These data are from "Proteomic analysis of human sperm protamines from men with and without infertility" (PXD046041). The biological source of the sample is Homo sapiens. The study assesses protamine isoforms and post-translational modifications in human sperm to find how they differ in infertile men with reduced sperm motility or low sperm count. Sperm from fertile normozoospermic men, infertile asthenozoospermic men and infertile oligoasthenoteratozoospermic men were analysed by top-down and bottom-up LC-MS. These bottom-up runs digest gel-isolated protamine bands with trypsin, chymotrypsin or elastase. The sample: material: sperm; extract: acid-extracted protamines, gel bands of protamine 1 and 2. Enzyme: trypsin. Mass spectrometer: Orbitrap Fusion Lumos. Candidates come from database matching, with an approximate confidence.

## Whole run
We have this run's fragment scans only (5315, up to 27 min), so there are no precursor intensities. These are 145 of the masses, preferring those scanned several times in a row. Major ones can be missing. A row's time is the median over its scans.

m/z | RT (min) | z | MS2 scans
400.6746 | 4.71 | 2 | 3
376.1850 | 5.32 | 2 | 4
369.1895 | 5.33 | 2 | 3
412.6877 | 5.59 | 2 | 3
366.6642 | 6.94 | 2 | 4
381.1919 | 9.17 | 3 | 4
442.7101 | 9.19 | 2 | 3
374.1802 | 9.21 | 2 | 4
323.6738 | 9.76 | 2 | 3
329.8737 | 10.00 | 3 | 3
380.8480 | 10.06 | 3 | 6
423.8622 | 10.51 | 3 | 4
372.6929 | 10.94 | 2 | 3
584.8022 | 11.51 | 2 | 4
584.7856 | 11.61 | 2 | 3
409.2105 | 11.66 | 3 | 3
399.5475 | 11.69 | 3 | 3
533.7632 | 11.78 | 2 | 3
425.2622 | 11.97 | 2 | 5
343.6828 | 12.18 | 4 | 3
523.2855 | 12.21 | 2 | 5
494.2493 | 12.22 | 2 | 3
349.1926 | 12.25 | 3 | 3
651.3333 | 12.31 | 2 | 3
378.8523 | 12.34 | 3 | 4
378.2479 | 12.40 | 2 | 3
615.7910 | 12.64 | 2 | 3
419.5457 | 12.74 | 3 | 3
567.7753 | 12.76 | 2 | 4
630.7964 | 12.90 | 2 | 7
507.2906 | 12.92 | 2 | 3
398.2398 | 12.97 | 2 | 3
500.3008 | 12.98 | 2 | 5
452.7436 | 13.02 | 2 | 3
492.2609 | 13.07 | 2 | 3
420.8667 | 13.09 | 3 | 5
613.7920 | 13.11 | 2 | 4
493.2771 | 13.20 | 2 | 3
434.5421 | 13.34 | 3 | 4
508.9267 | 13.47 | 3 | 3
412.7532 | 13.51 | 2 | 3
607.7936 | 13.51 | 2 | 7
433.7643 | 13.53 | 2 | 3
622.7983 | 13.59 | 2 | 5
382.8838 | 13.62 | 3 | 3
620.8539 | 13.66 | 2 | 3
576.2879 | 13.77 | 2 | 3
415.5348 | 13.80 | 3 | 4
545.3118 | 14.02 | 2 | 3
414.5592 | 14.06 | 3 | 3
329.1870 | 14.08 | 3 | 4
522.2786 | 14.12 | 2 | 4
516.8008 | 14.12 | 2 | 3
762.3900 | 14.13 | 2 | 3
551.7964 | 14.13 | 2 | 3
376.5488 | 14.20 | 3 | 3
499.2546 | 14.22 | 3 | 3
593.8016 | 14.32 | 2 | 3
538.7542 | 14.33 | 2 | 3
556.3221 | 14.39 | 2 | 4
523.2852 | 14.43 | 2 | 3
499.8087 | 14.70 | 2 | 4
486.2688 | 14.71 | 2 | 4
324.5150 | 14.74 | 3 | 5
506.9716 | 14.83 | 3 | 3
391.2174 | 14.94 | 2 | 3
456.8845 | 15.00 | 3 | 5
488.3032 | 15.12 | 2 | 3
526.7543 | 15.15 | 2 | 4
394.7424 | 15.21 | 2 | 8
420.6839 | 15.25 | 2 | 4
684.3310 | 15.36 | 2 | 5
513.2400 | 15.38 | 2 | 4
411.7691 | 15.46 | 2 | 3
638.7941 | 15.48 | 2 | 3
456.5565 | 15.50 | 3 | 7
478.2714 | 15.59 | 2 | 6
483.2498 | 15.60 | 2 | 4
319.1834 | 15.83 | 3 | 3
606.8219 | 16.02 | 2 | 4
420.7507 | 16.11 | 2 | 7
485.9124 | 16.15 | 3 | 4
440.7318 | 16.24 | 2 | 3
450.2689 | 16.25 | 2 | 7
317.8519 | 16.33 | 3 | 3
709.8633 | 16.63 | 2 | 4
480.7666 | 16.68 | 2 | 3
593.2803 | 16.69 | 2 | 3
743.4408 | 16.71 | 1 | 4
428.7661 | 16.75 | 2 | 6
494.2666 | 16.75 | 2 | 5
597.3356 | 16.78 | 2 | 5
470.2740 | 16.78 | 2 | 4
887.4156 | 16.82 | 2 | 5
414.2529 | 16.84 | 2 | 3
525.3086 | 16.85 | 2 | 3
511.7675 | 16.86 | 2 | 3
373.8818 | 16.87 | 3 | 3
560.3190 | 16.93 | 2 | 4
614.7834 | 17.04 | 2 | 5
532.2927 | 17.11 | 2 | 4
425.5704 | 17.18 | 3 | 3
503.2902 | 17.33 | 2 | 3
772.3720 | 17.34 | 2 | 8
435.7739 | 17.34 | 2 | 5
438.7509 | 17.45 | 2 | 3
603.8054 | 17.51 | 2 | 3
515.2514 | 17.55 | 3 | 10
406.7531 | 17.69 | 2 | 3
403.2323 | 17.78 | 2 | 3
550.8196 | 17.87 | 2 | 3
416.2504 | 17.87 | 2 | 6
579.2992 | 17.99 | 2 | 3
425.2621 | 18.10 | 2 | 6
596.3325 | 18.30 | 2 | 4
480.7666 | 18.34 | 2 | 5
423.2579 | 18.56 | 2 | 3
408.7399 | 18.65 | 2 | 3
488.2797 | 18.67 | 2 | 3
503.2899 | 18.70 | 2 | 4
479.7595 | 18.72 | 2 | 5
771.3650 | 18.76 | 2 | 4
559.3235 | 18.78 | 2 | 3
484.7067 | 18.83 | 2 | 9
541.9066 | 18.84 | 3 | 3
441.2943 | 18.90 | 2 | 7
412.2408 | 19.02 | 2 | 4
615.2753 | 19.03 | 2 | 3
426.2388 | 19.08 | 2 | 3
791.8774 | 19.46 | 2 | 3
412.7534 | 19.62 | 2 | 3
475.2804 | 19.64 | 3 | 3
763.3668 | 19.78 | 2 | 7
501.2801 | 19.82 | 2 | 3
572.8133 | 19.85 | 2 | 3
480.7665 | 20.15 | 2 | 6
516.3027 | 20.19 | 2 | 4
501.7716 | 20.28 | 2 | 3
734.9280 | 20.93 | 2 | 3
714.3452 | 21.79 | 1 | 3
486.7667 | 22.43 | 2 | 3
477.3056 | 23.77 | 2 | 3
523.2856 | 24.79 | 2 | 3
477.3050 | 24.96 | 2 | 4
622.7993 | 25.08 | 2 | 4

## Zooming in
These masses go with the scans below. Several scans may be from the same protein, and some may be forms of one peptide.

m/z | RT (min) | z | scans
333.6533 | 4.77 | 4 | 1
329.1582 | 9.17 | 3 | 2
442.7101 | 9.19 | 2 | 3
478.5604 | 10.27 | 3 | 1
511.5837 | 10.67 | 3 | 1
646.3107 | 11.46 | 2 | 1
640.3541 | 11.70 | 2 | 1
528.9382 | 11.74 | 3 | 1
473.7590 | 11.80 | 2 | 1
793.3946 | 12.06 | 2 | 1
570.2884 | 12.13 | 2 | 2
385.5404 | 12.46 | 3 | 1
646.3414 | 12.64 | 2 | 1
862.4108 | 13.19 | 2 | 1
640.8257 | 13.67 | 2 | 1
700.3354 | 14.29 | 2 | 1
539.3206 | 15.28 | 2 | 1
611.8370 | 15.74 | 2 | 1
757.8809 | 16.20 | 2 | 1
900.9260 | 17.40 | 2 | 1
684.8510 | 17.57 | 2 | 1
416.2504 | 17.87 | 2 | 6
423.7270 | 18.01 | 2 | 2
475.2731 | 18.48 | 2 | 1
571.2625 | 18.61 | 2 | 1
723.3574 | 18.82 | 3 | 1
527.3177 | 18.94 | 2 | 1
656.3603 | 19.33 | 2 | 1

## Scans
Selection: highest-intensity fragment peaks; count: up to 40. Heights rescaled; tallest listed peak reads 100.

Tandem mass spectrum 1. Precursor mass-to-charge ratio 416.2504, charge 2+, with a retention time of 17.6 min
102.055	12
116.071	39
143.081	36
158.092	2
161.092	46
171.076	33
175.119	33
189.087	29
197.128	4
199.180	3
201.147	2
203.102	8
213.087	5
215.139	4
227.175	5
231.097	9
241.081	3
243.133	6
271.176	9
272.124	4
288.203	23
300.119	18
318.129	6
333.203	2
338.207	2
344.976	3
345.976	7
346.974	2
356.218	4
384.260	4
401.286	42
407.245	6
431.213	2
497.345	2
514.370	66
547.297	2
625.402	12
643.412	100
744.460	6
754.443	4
Assignments: none made
Rank 1: unassigned

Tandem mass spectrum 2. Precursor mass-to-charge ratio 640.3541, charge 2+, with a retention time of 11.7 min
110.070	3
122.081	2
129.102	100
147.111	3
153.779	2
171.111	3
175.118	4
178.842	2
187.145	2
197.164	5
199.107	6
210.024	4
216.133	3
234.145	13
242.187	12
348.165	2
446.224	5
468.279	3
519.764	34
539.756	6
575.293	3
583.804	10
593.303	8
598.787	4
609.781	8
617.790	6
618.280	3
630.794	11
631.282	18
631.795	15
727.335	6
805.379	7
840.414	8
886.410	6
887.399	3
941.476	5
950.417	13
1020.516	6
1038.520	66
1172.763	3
Assignments: y1 147.11 | y2 234.15 | y4 446.22 | y7 727.34 | y8 840.41 | y9 941.48 | y10 1038.52 | y10²⁺ 519.76 | y11²⁺ 583.80 | b2 242.19 | y1-H2O 129.10 | y2-H2O 216.13 | y10-H2O 1020.52 | y11-NH3²⁺ 575.29 | int. PT-CO 171.11 | int. PT 199.11 | int. PTISGH 593.30 | immonium H 110.07
Rank 1: IKPTISGHPDSK
Probability correct: 99%

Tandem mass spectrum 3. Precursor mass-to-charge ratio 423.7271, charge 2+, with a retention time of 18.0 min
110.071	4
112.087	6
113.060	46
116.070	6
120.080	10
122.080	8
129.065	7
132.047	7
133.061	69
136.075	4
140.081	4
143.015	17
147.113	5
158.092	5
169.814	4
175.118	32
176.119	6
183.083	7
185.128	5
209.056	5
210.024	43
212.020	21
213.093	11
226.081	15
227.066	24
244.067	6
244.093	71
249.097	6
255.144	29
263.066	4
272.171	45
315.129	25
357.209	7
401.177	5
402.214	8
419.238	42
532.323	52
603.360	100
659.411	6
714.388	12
Assignments: y1 175.12 | y2 272.17 | y3 419.24 | y4 532.32 | y5 603.36 | b2 244.09 | b3 315.13 | y1-NH3 158.09 | y2-NH3 255.14 | y3-NH3 402.21 | y6-NH3 714.39 | b2-H2O 226.08 | b2-NH3 227.07 | int. AL 185.13 | immonium R-NH3 112.09 | immonium F 120.08
Rank 1: DQALFPR
Probability correct: 99%

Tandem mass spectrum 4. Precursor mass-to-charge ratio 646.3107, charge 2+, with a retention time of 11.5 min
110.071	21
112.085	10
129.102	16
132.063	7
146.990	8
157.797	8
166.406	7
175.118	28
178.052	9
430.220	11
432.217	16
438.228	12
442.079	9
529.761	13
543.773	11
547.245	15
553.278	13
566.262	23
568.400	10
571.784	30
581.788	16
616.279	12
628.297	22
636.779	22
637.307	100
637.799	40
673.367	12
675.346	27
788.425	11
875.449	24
Assignments: y1 175.12 | y3 432.22 | y4 547.25 | y5 675.35 | y6 788.43 | y7 875.45 | y7²⁺ 438.23 | y9²⁺ 553.28 | y10²⁺ 581.79 | p-H2O²⁺ 637.31 | p-NH3²⁺ 637.80 | immonium R-NH3 112.09
Rank 1: EGTESIKDQER
Probability correct: 99%

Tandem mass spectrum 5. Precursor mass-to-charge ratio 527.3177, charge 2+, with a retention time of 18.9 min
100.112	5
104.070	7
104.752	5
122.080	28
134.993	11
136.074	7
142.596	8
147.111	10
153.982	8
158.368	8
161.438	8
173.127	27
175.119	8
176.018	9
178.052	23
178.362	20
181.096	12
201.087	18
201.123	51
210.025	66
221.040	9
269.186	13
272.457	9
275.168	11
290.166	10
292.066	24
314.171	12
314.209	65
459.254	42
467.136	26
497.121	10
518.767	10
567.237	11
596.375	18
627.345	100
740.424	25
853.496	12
Assignments: y1 147.11 | y2 275.17 | y4 459.25 | y6 627.35 | y6²⁺ 314.17 | y7 740.42 | y8 853.50 | b2 201.12 | b3 314.21 | a2 173.13
Rank 1: SLLLPAPSQK
Probability correct: 99%

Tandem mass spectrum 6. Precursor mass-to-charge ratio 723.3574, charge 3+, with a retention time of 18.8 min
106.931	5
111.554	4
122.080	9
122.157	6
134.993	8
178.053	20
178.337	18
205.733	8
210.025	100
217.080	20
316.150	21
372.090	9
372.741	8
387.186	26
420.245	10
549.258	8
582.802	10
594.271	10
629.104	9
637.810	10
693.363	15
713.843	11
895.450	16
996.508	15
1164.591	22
Assignments: y4 420.25 | y9 895.45 | y10 996.51 | y12 1164.59 | y12²⁺ 582.80 | b2 217.08 | b3 316.15 | b4 387.19
Rank 1: TDVAIAGAAM[+15.9949]SPATGAM[+15.9949]SIATTK
Probability correct: 90%

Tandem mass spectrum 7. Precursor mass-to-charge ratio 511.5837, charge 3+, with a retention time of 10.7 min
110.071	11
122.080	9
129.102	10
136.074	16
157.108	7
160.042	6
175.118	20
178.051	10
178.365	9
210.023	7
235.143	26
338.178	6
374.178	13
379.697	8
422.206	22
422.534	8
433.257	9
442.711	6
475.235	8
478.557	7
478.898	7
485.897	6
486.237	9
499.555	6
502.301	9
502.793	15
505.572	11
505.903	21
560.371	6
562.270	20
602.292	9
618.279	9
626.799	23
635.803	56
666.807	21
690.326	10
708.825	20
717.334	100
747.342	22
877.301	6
Assignments: y1 175.12 | y2 338.18 | y3 475.24 | y4 562.27 | y5 690.33 | y6 747.34 | y6²⁺ 374.18 | y7²⁺ 442.71 | y10²⁺ 635.80 | y11²⁺ 717.33 | y11³⁺ 478.56 | b7²⁺ 422.21 | b8²⁺ 486.24 | y1-H2O 157.11 | y10-H2O²⁺ 626.80 | y11-NH3²⁺ 708.83 | a2 235.14 | p-H2O³⁺ 505.57 | p-NH3³⁺ 505.90 | immonium H 110.07 | immonium Y 136.07
Rank 1: VYERTHGQSHYR
Probability correct: 99%

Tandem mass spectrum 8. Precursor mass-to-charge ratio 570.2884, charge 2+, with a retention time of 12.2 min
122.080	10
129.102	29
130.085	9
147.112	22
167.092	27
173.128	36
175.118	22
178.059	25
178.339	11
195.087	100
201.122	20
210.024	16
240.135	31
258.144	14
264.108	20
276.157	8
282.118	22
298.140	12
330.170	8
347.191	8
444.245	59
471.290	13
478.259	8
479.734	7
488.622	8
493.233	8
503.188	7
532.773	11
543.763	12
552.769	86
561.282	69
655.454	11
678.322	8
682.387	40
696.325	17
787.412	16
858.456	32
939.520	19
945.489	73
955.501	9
Assignments: y1 147.11 | y2 276.16 | y3 347.19 | y4 444.25 | y7 787.41 | y8 858.46 | y9 945.49 | b2 195.09 | b3 282.12 | b7 696.33 | y1-H2O 129.10 | y1-NH3 130.09 | y2-H2O 258.14 | y3-NH3 330.17 | y10-H2O²⁺ 532.77 | b3-H2O 264.11 | b7-H2O 678.32 | a2 167.09 | p-H2O²⁺ 561.28 | int. PAE 298.14
Rank 1: GHSATQ[+0.9840]LPAEK
Probability correct: 95%

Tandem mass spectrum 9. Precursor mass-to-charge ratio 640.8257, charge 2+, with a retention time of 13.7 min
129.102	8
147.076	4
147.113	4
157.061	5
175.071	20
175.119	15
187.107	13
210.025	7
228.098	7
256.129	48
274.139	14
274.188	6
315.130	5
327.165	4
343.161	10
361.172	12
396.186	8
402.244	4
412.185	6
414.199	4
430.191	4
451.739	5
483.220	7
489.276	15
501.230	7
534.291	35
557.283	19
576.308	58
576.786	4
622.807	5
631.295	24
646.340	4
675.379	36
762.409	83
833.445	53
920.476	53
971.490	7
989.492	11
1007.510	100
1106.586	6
Assignments: y1 175.12 | y2 274.19 | y3 402.24 | y4 489.28 | y5 576.31 | y6 675.38 | y7 762.41 | y8 833.45 | y9 920.48 | y10 1007.51 | y11 1106.59 | b2 175.07 | b3 274.14 | b4 361.17 | y9-H2O²⁺ 451.74 | y10-H2O 989.49 | b2-H2O 157.06 | b3-H2O 256.13 | b4-H2O 343.16 | b5-H2O 430.19 | b6-H2O 501.23 | a2 147.08 | int. SV 187.11
Rank 1: SSVSSASVSSQVR
Probability correct: 99%

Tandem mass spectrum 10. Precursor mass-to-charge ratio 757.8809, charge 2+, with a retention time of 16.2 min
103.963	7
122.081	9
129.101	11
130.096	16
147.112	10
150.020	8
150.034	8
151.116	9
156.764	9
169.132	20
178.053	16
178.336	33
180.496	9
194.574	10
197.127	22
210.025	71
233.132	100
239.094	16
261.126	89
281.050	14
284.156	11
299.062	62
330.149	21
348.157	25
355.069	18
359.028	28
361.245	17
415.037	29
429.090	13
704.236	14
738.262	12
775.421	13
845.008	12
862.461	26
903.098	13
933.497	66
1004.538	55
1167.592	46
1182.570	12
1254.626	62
Assignments: y1 147.11 | y3 361.25 | y7 775.42 | y8 862.46 | y9 933.50 | y10 1004.54 | y11 1167.59 | y12 1254.63 | b2 261.13 | b3 348.16 | y1-H2O 129.10 | b2-CH4SO 197.13 | b3-H2O 330.15 | a2 233.13
Rank 1: M[+15.9949]LSYAASSQQATLK
Probability correct: 99%

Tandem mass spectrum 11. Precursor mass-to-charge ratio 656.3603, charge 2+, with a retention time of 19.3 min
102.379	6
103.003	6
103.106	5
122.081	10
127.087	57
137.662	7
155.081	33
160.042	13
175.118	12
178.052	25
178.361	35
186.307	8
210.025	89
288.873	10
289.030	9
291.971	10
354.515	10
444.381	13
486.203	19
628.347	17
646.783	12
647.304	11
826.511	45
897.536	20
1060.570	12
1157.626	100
Assignments: y1 175.12 | y7 826.51 | y8 897.54 | y9 1060.57 | y10 1157.63 | b2 155.08 | b5 486.20 | a2 127.09
Rank 1: GPPM[+31.9898]APIIISQR
Probability correct: 40%

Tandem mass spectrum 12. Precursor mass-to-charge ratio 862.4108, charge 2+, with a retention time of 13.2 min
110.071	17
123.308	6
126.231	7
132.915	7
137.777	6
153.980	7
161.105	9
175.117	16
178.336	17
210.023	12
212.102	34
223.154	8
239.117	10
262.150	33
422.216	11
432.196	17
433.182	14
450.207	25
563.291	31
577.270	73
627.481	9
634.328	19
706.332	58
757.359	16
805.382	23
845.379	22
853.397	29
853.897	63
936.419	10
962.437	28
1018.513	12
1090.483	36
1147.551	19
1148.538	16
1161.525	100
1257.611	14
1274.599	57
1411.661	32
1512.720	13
Assignments: y1 175.12 | y2 262.15 | y4 577.27 | y7 962.44 | y8 1090.48 | y9 1161.53 | y10 1274.60 | y11 1411.66 | y11²⁺ 706.33 | y12 1512.72 | y13²⁺ 805.38 | b2 212.10 | b4 450.21 | b5 563.29 | b6 634.33 | b9 1018.51 | b10 1147.55 | b4-H2O 432.20 | b4-NH3 433.18 | a4 422.22 | p-H2O²⁺ 853.40 | p-NH3²⁺ 853.90 | immonium H 110.07
Rank 1: NPTHLAQQQEPW[+31.9898]SR
Probability correct: 85%

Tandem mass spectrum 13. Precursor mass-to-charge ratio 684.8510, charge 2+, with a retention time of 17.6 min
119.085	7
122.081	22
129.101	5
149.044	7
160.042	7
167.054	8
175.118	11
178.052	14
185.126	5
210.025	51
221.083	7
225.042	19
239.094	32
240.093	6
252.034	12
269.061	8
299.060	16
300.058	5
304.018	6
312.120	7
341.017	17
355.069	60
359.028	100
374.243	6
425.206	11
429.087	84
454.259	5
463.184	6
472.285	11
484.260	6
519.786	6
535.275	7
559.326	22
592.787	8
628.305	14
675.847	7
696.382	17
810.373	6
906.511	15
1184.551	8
Assignments: y1 175.12 | y4 472.29 | y5 559.33 | y6 696.38 | y8 906.51 | y9²⁺ 535.28 | y10 1184.55 | y10²⁺ 592.79 | y11²⁺ 628.31 | b2 185.13 | b4 463.18 | b7 810.37 | p-H2O²⁺ 675.85
Rank 1: IADM[+31.9898]PLHSPLSR
Probability correct: 90%

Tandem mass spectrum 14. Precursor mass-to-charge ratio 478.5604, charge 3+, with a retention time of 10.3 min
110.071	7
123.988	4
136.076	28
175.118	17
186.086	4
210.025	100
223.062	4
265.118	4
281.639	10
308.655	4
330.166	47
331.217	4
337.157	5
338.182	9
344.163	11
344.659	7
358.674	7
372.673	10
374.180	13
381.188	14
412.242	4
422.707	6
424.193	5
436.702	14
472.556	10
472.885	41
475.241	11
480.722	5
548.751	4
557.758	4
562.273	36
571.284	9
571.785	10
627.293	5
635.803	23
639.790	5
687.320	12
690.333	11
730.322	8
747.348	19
Compared with scan 7, the neutral mass is about 99.07 Da lighter. Shared peaks include that scan's y1, y2, y3, y4, y5, y6, y6²⁺ and y10²⁺. Moved by the same mass, divided by the ion's charge: scan 7's b7²⁺ to 372.67 (b6²⁺ here), b8²⁺ to 436.70 (b7²⁺ here).
Assignments: y1 175.12 | y2 338.18 | y3 475.24 | y4 562.27 | y4²⁺ 281.64 | y5 690.33 | y6 747.35 | y6²⁺ 374.18 | y9²⁺ 571.28 | y10²⁺ 635.80 | b5 687.32 | b5²⁺ 344.16 | b6²⁺ 372.67 | b7²⁺ 436.70 | b9²⁺ 548.75 | y5-NH3²⁺ 337.16 | y6-NH3 730.32 | y10-NH3²⁺ 627.29 | a2 265.12 | p-H2O³⁺ 472.56 | p-NH3³⁺ 472.89 | int. GQ 186.09 | int. THGQ 424.19 | immonium H 110.07 | immonium Y 136.08 | y9²⁺ 13C 571.79
Rank 1: YERTHGQSHYR
Probability correct: 99%

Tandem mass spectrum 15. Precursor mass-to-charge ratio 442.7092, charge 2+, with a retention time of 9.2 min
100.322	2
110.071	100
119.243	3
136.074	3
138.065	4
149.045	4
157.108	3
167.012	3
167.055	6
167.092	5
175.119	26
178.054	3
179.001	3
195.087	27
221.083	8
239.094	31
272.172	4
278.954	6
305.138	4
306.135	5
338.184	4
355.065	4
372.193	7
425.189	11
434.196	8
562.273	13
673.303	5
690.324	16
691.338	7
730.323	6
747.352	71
Against scan 14, the neutral mass is about 549.26 Da lighter. Recurring here: that scan's y1, y2, y4 and y6.
Assignments: y1 175.12 | y2 338.18 | y4 562.27 | y6 747.35 | b2 195.09 | y1-H2O 157.11 | y5-NH3 673.30 | y6-NH3 730.32 | b3-H2O 305.14 | a2 167.09 | p-NH3²⁺ 434.20 | immonium H 110.07 | immonium Y 136.07
Rank 1: HGQSHYR
Probability correct: 99%

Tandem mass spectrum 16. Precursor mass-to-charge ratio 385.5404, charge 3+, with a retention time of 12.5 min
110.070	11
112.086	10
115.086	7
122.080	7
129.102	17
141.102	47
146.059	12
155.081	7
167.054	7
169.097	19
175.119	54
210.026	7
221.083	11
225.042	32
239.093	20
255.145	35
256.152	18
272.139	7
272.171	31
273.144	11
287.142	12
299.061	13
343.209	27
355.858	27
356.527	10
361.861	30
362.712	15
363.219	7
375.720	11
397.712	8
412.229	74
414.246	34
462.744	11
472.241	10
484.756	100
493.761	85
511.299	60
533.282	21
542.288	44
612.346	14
Assignments: y1 175.12 | y2 272.17 | y3 343.21 | y4 414.25 | y5 511.30 | y5²⁺ 256.15 | y6 612.35 | y8²⁺ 493.76 | y9²⁺ 542.29 | y9³⁺ 361.86 | b2 169.10 | b4²⁺ 272.14 | y2-NH3 255.15 | y7-H2O²⁺ 375.72 | y8-H2O²⁺ 484.76 | y9-H2O²⁺ 533.28 | a2 141.10 | immonium R-NH3 112.09
Rank 1: APW[+31.9898]RTPAAPR
Probability correct: 90%

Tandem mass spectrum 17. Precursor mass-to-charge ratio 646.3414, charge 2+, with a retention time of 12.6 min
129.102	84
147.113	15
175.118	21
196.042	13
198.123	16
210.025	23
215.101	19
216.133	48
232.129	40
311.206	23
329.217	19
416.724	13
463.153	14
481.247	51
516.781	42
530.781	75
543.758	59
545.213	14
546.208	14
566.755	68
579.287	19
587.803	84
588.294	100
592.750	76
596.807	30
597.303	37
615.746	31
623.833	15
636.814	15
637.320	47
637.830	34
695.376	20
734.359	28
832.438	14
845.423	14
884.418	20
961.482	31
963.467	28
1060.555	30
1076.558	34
Assignments: y2 232.13 | y5 597.30 | y6 734.36 | y8 963.47 | y9 1076.56 | b2 216.13 | b3 329.22 | b6 695.38 | b7 832.44 | b7²⁺ 416.72 | b8 961.48 | b8²⁺ 481.25 | b9 1060.56 | b9²⁺ 530.78 | b10²⁺ 587.80 | y2-NH3 215.10 | y5-H2O 579.29 | b2-H2O 198.12 | b3-H2O 311.21 | p-NH3²⁺ 637.83
Rank 1: SKLTQHHEVNV
Probability correct: 99%

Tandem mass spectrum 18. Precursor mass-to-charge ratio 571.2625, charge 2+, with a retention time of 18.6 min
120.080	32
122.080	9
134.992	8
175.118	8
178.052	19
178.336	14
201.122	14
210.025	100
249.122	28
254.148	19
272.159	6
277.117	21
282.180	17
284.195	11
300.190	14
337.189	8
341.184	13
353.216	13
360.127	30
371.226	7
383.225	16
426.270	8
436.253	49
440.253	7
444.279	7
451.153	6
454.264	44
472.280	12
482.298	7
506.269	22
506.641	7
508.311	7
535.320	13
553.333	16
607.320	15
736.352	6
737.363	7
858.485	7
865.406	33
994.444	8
Assignments: y1 175.12 | y4 506.27 | y5 607.32 | y6 736.35 | y7 865.41 | y8 994.44 | b2 277.12 | a2 249.12 | immonium F 120.08
Rank 1: FEEETPFSR
Probability correct: 99%

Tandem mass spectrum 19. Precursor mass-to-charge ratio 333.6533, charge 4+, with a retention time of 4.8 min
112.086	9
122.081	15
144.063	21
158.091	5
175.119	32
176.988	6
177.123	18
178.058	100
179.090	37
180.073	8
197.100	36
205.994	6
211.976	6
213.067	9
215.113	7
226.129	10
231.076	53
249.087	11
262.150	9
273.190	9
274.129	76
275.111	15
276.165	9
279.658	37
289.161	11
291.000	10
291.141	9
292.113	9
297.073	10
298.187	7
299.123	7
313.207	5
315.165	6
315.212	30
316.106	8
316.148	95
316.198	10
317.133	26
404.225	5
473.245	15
Assignments: none made
Rank 1: unassigned

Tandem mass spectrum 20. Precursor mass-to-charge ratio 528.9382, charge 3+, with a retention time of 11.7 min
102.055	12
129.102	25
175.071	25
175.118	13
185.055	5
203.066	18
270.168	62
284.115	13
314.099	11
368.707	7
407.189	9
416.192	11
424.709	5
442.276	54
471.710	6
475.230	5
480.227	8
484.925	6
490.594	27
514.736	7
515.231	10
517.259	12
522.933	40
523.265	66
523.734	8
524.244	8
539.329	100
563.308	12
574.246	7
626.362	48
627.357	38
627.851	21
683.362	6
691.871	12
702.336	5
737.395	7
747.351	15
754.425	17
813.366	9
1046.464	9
Assignments: y1 175.12 | y4 442.28 | y5 539.33 | y5²⁺ 270.17 | y6 626.36 | y7 754.43 | y10²⁺ 563.31 | y11²⁺ 627.36 | y12²⁺ 691.87 | y13³⁺ 490.59 | b2 203.07 | b5 574.25 | b6 702.34 | b7²⁺ 416.19 | b8²⁺ 480.23 | b9 1046.46 | b9²⁺ 523.73 | y7-NH3 737.40 | y7-H2O²⁺ 368.71 | y12-NH3²⁺ 683.36 | b2-H2O 185.06 | b3-H2O 314.10 | b7-H2O 813.37 | b7-H2O²⁺ 407.19 | b8-NH3²⁺ 471.71 | b9-H2O²⁺ 514.74 | b9-NH3²⁺ 515.23 | a2 175.07 | p-H2O³⁺ 522.93 | p-NH3³⁺ 523.27 | immonium E 102.06
Rank 1: DSEKNKEQSPPGLR
Probability correct: 99%

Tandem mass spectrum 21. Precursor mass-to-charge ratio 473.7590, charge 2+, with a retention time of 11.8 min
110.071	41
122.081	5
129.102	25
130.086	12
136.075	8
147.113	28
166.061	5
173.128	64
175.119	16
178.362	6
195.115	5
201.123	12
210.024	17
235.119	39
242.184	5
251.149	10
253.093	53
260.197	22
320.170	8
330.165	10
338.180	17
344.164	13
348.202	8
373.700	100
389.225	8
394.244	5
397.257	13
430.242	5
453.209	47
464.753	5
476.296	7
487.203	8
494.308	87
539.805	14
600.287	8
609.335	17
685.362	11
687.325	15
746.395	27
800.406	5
Assignments: y1 147.11 | y2 260.20 | y3 397.26 | y4 494.31 | y5 609.34 | y6 746.40 | y6²⁺ 373.70 | y7²⁺ 430.24 | b2 201.12 | b3 338.18 | b4 453.21 | b6 687.33 | b6²⁺ 344.16 | b7 800.41 | y1-H2O 129.10 | y1-NH3 130.09 | y2-H2O 242.18 | y4-H2O 476.30 | b3-H2O 320.17 | a2 173.13 | p-H2O²⁺ 464.75 | int. PH 235.12 | int. LH 251.15 | int. HD 253.09 | int. PHL 348.20 | int. HDPH 487.20 | immonium H 110.07
Rank 1: SLHDPHLK
Probability correct: 99%

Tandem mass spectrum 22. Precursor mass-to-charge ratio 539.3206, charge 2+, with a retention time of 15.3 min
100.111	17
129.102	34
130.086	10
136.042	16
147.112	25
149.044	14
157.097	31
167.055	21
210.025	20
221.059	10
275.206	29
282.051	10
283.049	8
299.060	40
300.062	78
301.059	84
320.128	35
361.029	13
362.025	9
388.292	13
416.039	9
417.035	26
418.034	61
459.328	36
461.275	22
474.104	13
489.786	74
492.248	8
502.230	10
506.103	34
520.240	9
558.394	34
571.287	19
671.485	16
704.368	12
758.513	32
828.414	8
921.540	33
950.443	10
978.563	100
Assignments: y1 147.11 | y2 275.21 | y3 388.29 | y4 459.33 | y5 558.39 | y6 671.49 | y7 758.51 | y8 921.54 | y8²⁺ 461.28 | y9 978.56 | y9²⁺ 489.79 | b2 157.10 | b3 320.13 | b5 520.24 | y1-NH3 130.09 | b5-H2O 502.23 | a2 129.10 | a5 492.25 | int. GM[+31.9898] 221.06
Rank 1: VGM[+31.9898]SLVALKK
Probability correct: 90%

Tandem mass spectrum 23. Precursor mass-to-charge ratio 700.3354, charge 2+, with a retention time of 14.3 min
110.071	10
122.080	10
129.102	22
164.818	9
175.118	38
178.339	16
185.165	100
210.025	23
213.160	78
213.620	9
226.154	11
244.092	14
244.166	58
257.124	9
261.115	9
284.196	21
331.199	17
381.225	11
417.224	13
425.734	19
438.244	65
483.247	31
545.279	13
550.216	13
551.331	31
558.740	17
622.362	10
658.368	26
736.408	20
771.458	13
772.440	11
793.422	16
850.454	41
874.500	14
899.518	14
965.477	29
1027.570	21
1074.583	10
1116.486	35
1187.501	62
Assignments: y2 244.17 | y3 381.23 | y4 438.24 | y5 551.33 | y6 622.36 | y8 736.41 | y9 793.42 | y10 850.45 | y10²⁺ 425.73 | y11 965.48 | y11²⁺ 483.25 | y12 1116.49 | y12²⁺ 558.74 | y13 1187.50 | b2 213.16 | b3 284.20 | b5 550.22 | y1-H2O 129.10 | y2-H2O 226.15 | y10-NH3²⁺ 417.22 | a2 185.17 | immonium H 110.07
Rank 1: VIAC[+47.9847]DGGGGALGHPK
Probability correct: 90%

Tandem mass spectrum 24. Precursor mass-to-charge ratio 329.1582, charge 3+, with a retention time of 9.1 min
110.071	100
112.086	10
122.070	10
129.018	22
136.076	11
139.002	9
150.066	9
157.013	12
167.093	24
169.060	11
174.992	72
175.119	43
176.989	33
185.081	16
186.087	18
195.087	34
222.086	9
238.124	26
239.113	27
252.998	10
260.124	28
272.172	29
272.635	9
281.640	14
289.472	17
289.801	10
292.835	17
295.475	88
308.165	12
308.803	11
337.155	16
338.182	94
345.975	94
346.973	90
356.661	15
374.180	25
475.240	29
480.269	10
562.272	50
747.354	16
Compared with scan 15, this peptide measures about 101.05 Da heavier. Shared peaks include scan 15's y1, y2, y4 and y6.
Assignments: y1 175.12 | y2 338.18 | y3 475.24 | y3²⁺ 238.12 | y4 562.27 | y4²⁺ 281.64 | y6 747.35 | y6²⁺ 374.18 | y7³⁺ 295.48 | b2 239.11 | y4-H2O²⁺ 272.64 | y5-NH3²⁺ 337.16 | immonium H 110.07 | immonium R-NH3 112.09 | immonium Y 136.08
Rank 1: THGQSHYR
Probability correct: 99%

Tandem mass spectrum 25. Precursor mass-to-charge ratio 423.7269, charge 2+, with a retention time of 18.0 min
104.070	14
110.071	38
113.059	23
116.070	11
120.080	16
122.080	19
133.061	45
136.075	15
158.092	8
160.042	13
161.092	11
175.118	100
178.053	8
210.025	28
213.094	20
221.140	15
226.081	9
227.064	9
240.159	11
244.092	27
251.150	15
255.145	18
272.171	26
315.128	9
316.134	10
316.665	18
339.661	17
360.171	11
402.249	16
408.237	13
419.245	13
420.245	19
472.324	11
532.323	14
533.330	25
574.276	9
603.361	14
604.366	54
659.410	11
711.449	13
The same precursor as scan 3 and at about the same time. Recurring here: that scan's b2, b3, y1, y2, y4 and y5.
Assignments: y1 175.12 | y2 272.17 | y4 532.32 | y5 603.36 | b2 244.09 | b3 315.13 | y1-NH3 158.09 | y2-NH3 255.15 | b2-H2O 226.08 | b2-NH3 227.06 | immonium F 120.08
Rank 1: DQALFPR
Probability correct: 98%

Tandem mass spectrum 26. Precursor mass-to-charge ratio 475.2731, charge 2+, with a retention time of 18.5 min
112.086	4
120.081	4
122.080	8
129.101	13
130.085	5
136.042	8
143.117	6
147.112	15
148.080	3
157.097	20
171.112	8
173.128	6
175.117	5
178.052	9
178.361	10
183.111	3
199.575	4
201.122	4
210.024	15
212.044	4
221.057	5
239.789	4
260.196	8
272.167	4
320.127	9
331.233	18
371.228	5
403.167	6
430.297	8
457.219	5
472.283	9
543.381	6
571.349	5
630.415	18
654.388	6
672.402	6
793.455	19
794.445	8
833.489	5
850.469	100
Compared with scan 22, this peptide measures about 128.10 Da lighter. Recurring here: that scan's b2, b3 and y1. Moved by the same mass: scan 22's y3 to 260.20 (y2 here), y4 to 331.23 (y3 here), y5 to 430.30 (y4 here), y6 to 543.38 (y5 here), y7 to 630.42 (y6 here).
Assignments: y1 147.11 | y2 260.20 | y3 331.23 | y4 430.30 | y5 543.38 | y6 630.42 | y7 793.46 | y8 850.47 | b2 157.10 | b3 320.13 | y1-NH3 130.09 | a2 129.10 | int. VA-CO 143.12 | int. VA 171.11 | int. SL-CO 173.13 | int. SL-H2O 183.11 | int. SL 201.12 | int. GM[+31.9898] 221.06 | int. SLVA 371.23
Rank 1: VGM[+31.9898]SLVALK
Probability correct: 90%

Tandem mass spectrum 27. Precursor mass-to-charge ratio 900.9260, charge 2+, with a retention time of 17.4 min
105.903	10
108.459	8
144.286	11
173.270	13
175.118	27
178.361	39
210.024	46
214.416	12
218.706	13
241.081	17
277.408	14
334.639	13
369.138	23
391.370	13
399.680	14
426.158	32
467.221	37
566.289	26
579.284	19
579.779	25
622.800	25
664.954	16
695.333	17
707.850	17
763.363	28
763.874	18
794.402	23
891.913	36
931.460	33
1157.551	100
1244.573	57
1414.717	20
Assignments: y1 175.12 | y3 467.22 | y4 566.29 | y5 695.33 | y6 794.40 | y7 931.46 | y9 1157.55 | y9²⁺ 579.28 | y10 1244.57 | y10²⁺ 622.80 | y12 1414.72 | y12²⁺ 707.85 | y13-NH3²⁺ 763.36 | b2-H2O 241.08 | b3-H2O 369.14 | b4-H2O 426.16 | p-H2O²⁺ 891.91
Rank 1: EEQGLSPEHVEVYER
Probability correct: 99%

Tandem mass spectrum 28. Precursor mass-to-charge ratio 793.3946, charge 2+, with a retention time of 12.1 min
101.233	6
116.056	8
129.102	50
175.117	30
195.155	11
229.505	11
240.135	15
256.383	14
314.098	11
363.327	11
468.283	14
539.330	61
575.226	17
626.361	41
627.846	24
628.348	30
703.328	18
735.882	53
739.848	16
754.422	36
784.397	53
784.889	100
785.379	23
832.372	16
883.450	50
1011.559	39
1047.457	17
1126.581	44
Relative to scan 20, this peptide measures about 0.98 Da heavier. Shared peaks include that scan's y1, y5, y6 and y7. Shifted by that mass, divided by the ion's charge: that scan's b5 to 575.23, b6 to 703.33, b9 to 1047.46, y11²⁺ to 627.85.
Assignments: y1 175.12 | y5 539.33 | y6 626.36 | y7 754.42 | y8 883.45 | y9 1011.56 | y10 1126.58 | y11²⁺ 627.85 | y13²⁺ 735.88 | b5 575.23 | b6 703.33 | b7 832.37 | b9 1047.46 | b3-H2O 314.10 | p-H2O²⁺ 784.40 | p-NH3²⁺ 784.89 | y11²⁺ 13C 628.35
Rank 1: DSEKN[+0.9840]KEQSPPGLR
Probability correct: 99%

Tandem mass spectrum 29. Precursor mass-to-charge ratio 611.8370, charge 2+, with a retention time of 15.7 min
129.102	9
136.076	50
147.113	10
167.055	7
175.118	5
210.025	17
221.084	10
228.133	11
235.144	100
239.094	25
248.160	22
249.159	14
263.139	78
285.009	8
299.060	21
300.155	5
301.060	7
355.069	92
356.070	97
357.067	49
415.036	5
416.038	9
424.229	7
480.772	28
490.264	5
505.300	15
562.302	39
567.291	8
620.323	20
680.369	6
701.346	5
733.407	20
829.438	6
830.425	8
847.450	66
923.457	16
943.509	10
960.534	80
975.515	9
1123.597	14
Assignments: y1 147.11 | y2 248.16 | y4 505.30 | y5 620.32 | y6 733.41 | y7 847.45 | y7²⁺ 424.23 | y8 960.53 | y8²⁺ 480.77 | y9 1123.60 | y9²⁺ 562.30 | b2 263.14 | b4 490.26 | b8 975.52 | y1-H2O 129.10 | y7-NH3 830.43 | y8-NH3 943.51 | b6-NH3 701.35 | b7-NH3 829.44 | a2 235.14 | int. IN 228.13 | immonium Y 136.08
Rank 1: VYINLDKETK
Probability correct: 99%

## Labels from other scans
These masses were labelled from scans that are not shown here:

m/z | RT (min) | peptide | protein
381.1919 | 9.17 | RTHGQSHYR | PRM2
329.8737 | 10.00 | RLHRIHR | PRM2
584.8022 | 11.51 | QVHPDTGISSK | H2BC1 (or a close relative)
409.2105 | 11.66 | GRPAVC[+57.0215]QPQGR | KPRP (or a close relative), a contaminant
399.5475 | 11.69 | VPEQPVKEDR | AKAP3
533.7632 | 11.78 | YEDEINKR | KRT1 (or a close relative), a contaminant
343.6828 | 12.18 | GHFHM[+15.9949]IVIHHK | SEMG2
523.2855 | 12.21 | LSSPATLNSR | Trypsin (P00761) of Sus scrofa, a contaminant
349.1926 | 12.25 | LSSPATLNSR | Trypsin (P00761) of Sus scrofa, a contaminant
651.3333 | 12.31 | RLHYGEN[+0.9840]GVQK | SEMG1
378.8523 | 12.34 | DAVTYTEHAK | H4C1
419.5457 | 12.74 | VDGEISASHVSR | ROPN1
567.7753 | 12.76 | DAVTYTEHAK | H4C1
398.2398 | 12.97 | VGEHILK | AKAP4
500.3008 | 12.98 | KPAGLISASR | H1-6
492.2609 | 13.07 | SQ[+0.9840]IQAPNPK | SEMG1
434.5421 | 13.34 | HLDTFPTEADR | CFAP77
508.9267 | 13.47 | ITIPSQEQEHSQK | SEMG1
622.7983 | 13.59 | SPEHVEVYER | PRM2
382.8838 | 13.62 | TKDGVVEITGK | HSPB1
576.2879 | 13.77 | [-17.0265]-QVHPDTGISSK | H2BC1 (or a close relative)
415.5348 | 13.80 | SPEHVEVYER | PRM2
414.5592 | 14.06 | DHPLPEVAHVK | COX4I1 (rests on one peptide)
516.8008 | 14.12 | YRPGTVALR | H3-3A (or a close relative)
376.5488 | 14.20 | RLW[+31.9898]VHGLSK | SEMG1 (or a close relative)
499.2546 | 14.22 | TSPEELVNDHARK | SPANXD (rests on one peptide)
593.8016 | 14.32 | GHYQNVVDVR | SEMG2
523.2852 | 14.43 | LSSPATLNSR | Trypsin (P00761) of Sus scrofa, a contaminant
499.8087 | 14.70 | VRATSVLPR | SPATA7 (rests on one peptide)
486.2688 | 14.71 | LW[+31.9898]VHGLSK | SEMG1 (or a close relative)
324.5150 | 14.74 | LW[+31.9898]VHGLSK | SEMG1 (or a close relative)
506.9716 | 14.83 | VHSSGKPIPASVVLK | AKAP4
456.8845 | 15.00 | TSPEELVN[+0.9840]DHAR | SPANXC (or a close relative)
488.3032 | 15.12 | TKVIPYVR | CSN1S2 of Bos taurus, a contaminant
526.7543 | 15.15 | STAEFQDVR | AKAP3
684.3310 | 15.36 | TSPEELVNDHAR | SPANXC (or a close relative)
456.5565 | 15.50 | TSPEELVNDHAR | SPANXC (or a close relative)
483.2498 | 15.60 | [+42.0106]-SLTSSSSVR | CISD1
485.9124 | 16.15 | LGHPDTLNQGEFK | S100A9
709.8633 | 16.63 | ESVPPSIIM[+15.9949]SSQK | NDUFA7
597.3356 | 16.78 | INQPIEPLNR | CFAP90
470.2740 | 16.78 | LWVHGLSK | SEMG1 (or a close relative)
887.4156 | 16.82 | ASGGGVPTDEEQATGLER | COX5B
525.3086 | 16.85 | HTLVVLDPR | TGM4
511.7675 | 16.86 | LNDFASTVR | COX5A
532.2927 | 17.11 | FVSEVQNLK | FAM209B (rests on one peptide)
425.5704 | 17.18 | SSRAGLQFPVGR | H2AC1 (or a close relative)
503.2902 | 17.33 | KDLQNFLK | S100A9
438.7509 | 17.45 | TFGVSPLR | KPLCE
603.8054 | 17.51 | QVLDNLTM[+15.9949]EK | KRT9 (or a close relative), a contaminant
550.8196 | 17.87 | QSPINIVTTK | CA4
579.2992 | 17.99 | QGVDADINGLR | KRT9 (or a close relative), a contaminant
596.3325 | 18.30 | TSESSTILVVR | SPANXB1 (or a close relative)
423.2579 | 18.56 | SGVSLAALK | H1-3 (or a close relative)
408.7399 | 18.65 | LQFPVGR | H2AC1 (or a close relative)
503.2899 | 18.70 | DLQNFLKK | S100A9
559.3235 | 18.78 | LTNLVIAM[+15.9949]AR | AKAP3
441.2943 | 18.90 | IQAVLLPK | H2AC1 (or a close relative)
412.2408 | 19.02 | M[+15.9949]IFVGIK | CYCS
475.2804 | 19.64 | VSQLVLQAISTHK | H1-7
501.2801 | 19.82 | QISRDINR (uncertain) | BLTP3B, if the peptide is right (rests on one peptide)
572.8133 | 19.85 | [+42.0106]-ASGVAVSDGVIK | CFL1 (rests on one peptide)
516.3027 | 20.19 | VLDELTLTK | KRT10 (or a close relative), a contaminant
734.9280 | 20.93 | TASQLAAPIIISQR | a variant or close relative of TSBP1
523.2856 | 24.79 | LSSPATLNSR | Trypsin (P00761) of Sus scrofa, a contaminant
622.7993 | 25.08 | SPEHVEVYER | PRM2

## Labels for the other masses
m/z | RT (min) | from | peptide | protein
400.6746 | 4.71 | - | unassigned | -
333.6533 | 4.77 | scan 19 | unassigned | -
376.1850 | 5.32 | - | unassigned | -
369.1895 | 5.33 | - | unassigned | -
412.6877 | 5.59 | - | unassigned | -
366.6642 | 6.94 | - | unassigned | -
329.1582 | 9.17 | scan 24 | THGQSHYR | PRM2
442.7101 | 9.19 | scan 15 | HGQSHYR | PRM2
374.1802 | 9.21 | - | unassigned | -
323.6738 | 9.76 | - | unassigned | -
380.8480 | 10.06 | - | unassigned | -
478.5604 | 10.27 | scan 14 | YERTHGQSHYR | PRM2
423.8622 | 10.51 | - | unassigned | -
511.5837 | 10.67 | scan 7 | VYERTHGQSHYR | PRM2
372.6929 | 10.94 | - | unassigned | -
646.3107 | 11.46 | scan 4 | EGTESIKDQER | FSIP2
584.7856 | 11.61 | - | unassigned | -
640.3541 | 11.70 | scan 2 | IKPTISGHPDSK | SPACDR
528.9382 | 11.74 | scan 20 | DSEKNKEQSPPGLR | FAM209A (or a close relative)
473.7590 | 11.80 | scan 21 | SLHDPHLK | FSIP2
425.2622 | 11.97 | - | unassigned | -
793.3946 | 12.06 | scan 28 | DSEKN[+0.9840]KEQSPPGLR | FAM209A (or a close relative)
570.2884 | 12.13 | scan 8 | GHSATQ[+0.9840]LPAEK | H1-7
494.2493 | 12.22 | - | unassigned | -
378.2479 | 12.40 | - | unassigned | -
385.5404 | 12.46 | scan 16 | APW[+31.9898]RTPAAPR | H1-7
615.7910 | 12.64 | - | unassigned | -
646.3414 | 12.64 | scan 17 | SKLTQHHEVNV | H1-6
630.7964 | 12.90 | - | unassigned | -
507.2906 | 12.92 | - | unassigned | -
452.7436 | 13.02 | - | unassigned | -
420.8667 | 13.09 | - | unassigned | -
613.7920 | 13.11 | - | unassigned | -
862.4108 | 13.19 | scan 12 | NPTHLAQQQEPW[+31.9898]SR | CFAP276
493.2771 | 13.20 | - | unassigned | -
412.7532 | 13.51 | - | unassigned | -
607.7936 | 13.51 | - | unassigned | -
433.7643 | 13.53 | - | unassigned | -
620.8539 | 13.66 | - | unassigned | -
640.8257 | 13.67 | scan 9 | SSVSSASVSSQVR | SPACDR
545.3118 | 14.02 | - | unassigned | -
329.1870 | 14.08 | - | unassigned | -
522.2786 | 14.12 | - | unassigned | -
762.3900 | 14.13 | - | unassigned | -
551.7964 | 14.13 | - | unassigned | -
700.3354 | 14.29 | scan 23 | VIAC[+47.9847]DGGGGALGHPK | NDUFS6
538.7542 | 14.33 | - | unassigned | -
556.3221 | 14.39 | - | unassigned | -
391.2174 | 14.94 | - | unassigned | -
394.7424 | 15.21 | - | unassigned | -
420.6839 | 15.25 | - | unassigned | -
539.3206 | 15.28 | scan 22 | VGM[+31.9898]SLVALKK | H1-6
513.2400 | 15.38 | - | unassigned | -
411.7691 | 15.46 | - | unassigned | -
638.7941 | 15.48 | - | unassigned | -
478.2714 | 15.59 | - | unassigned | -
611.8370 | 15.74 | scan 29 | VYINLDKETK | NDUFS6
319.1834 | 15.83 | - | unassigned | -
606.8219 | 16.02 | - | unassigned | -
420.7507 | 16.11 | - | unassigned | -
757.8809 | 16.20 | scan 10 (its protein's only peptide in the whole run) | M[+15.9949]LSYAASSQQATLK | SPATA31C1 (or a close relative) (rests on one peptide)
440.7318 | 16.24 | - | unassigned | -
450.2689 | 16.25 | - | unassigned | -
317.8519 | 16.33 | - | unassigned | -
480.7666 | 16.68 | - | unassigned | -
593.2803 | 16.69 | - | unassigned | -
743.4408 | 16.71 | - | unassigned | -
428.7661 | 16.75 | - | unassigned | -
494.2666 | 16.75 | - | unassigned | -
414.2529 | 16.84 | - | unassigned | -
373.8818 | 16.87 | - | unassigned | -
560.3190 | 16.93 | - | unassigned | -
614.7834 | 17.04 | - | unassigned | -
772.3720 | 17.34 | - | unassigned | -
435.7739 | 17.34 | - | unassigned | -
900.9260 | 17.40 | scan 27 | EEQGLSPEHVEVYER | PRM2
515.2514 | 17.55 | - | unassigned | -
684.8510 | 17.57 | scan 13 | IADM[+31.9898]PLHSPLSR | SPMIP10
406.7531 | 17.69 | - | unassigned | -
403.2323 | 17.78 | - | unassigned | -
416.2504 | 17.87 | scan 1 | unassigned | -
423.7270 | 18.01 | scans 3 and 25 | DQALFPR | TEX55
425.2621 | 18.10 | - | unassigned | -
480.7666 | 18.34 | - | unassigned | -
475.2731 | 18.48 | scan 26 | VGM[+31.9898]SLVALK | H1-6
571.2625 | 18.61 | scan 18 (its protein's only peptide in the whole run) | FEEETPFSR | INSL6 (rests on one peptide)
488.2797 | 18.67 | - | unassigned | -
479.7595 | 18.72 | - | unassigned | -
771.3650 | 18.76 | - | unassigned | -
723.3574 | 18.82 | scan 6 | TDVAIAGAAM[+15.9949]SPATGAM[+15.9949]SIATTK | GARIN3
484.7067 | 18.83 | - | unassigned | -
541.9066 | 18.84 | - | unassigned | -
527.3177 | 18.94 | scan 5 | SLLLPAPSQK | GARIN5B
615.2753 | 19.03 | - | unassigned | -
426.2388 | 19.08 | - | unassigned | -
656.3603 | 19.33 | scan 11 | GPPM[+31.9898]APIIISQR (only a guess) | TSBP1 (or a close relative), if the peptide is right
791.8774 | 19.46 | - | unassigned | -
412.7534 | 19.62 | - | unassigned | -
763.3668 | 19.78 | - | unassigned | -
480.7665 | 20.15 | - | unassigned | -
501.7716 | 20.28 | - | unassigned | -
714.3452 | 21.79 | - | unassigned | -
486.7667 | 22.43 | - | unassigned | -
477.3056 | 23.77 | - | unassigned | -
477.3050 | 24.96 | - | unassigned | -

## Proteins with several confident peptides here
- Scans 2 and 9: 2 peptides of Sperm acrosome developmental regulator (SPACDR, Q8IZ16). These scans cover residues 29-40 and 130-142 of its 206 residues.
- Scans 4 and 21: 2 peptides of Fibrous sheath-interacting protein 2 (FSIP2, Q5CZC0). These scans cover residues 99-106 and 191-201 of its 6907 residues.
- Scans 7, 14, 15, 24 and 27: 5 peptides of Protamine-2 (PRM2, P04554). These scans cover residues 32-54 of its 102 residues.
- Scans 8 and 16: 2 peptides of Testis-specific H1 histone (H1-7, Q75WM6). These scans cover residues 34-44 and 143-152 of its 255 residues.
- Scans 17, 22 and 26: 3 peptides of Histone H1t (H1-6, P22492). These scans cover residues 59-68 and 190-200 of its 207 residues.
- Scans 23 and 29: 2 peptides of NADH dehydrogenase [ubiquinone] iron-sulfur protein 6, mitochondrial (NDUFS6, O75380). These scans cover residues 84-108 of its 124 residues.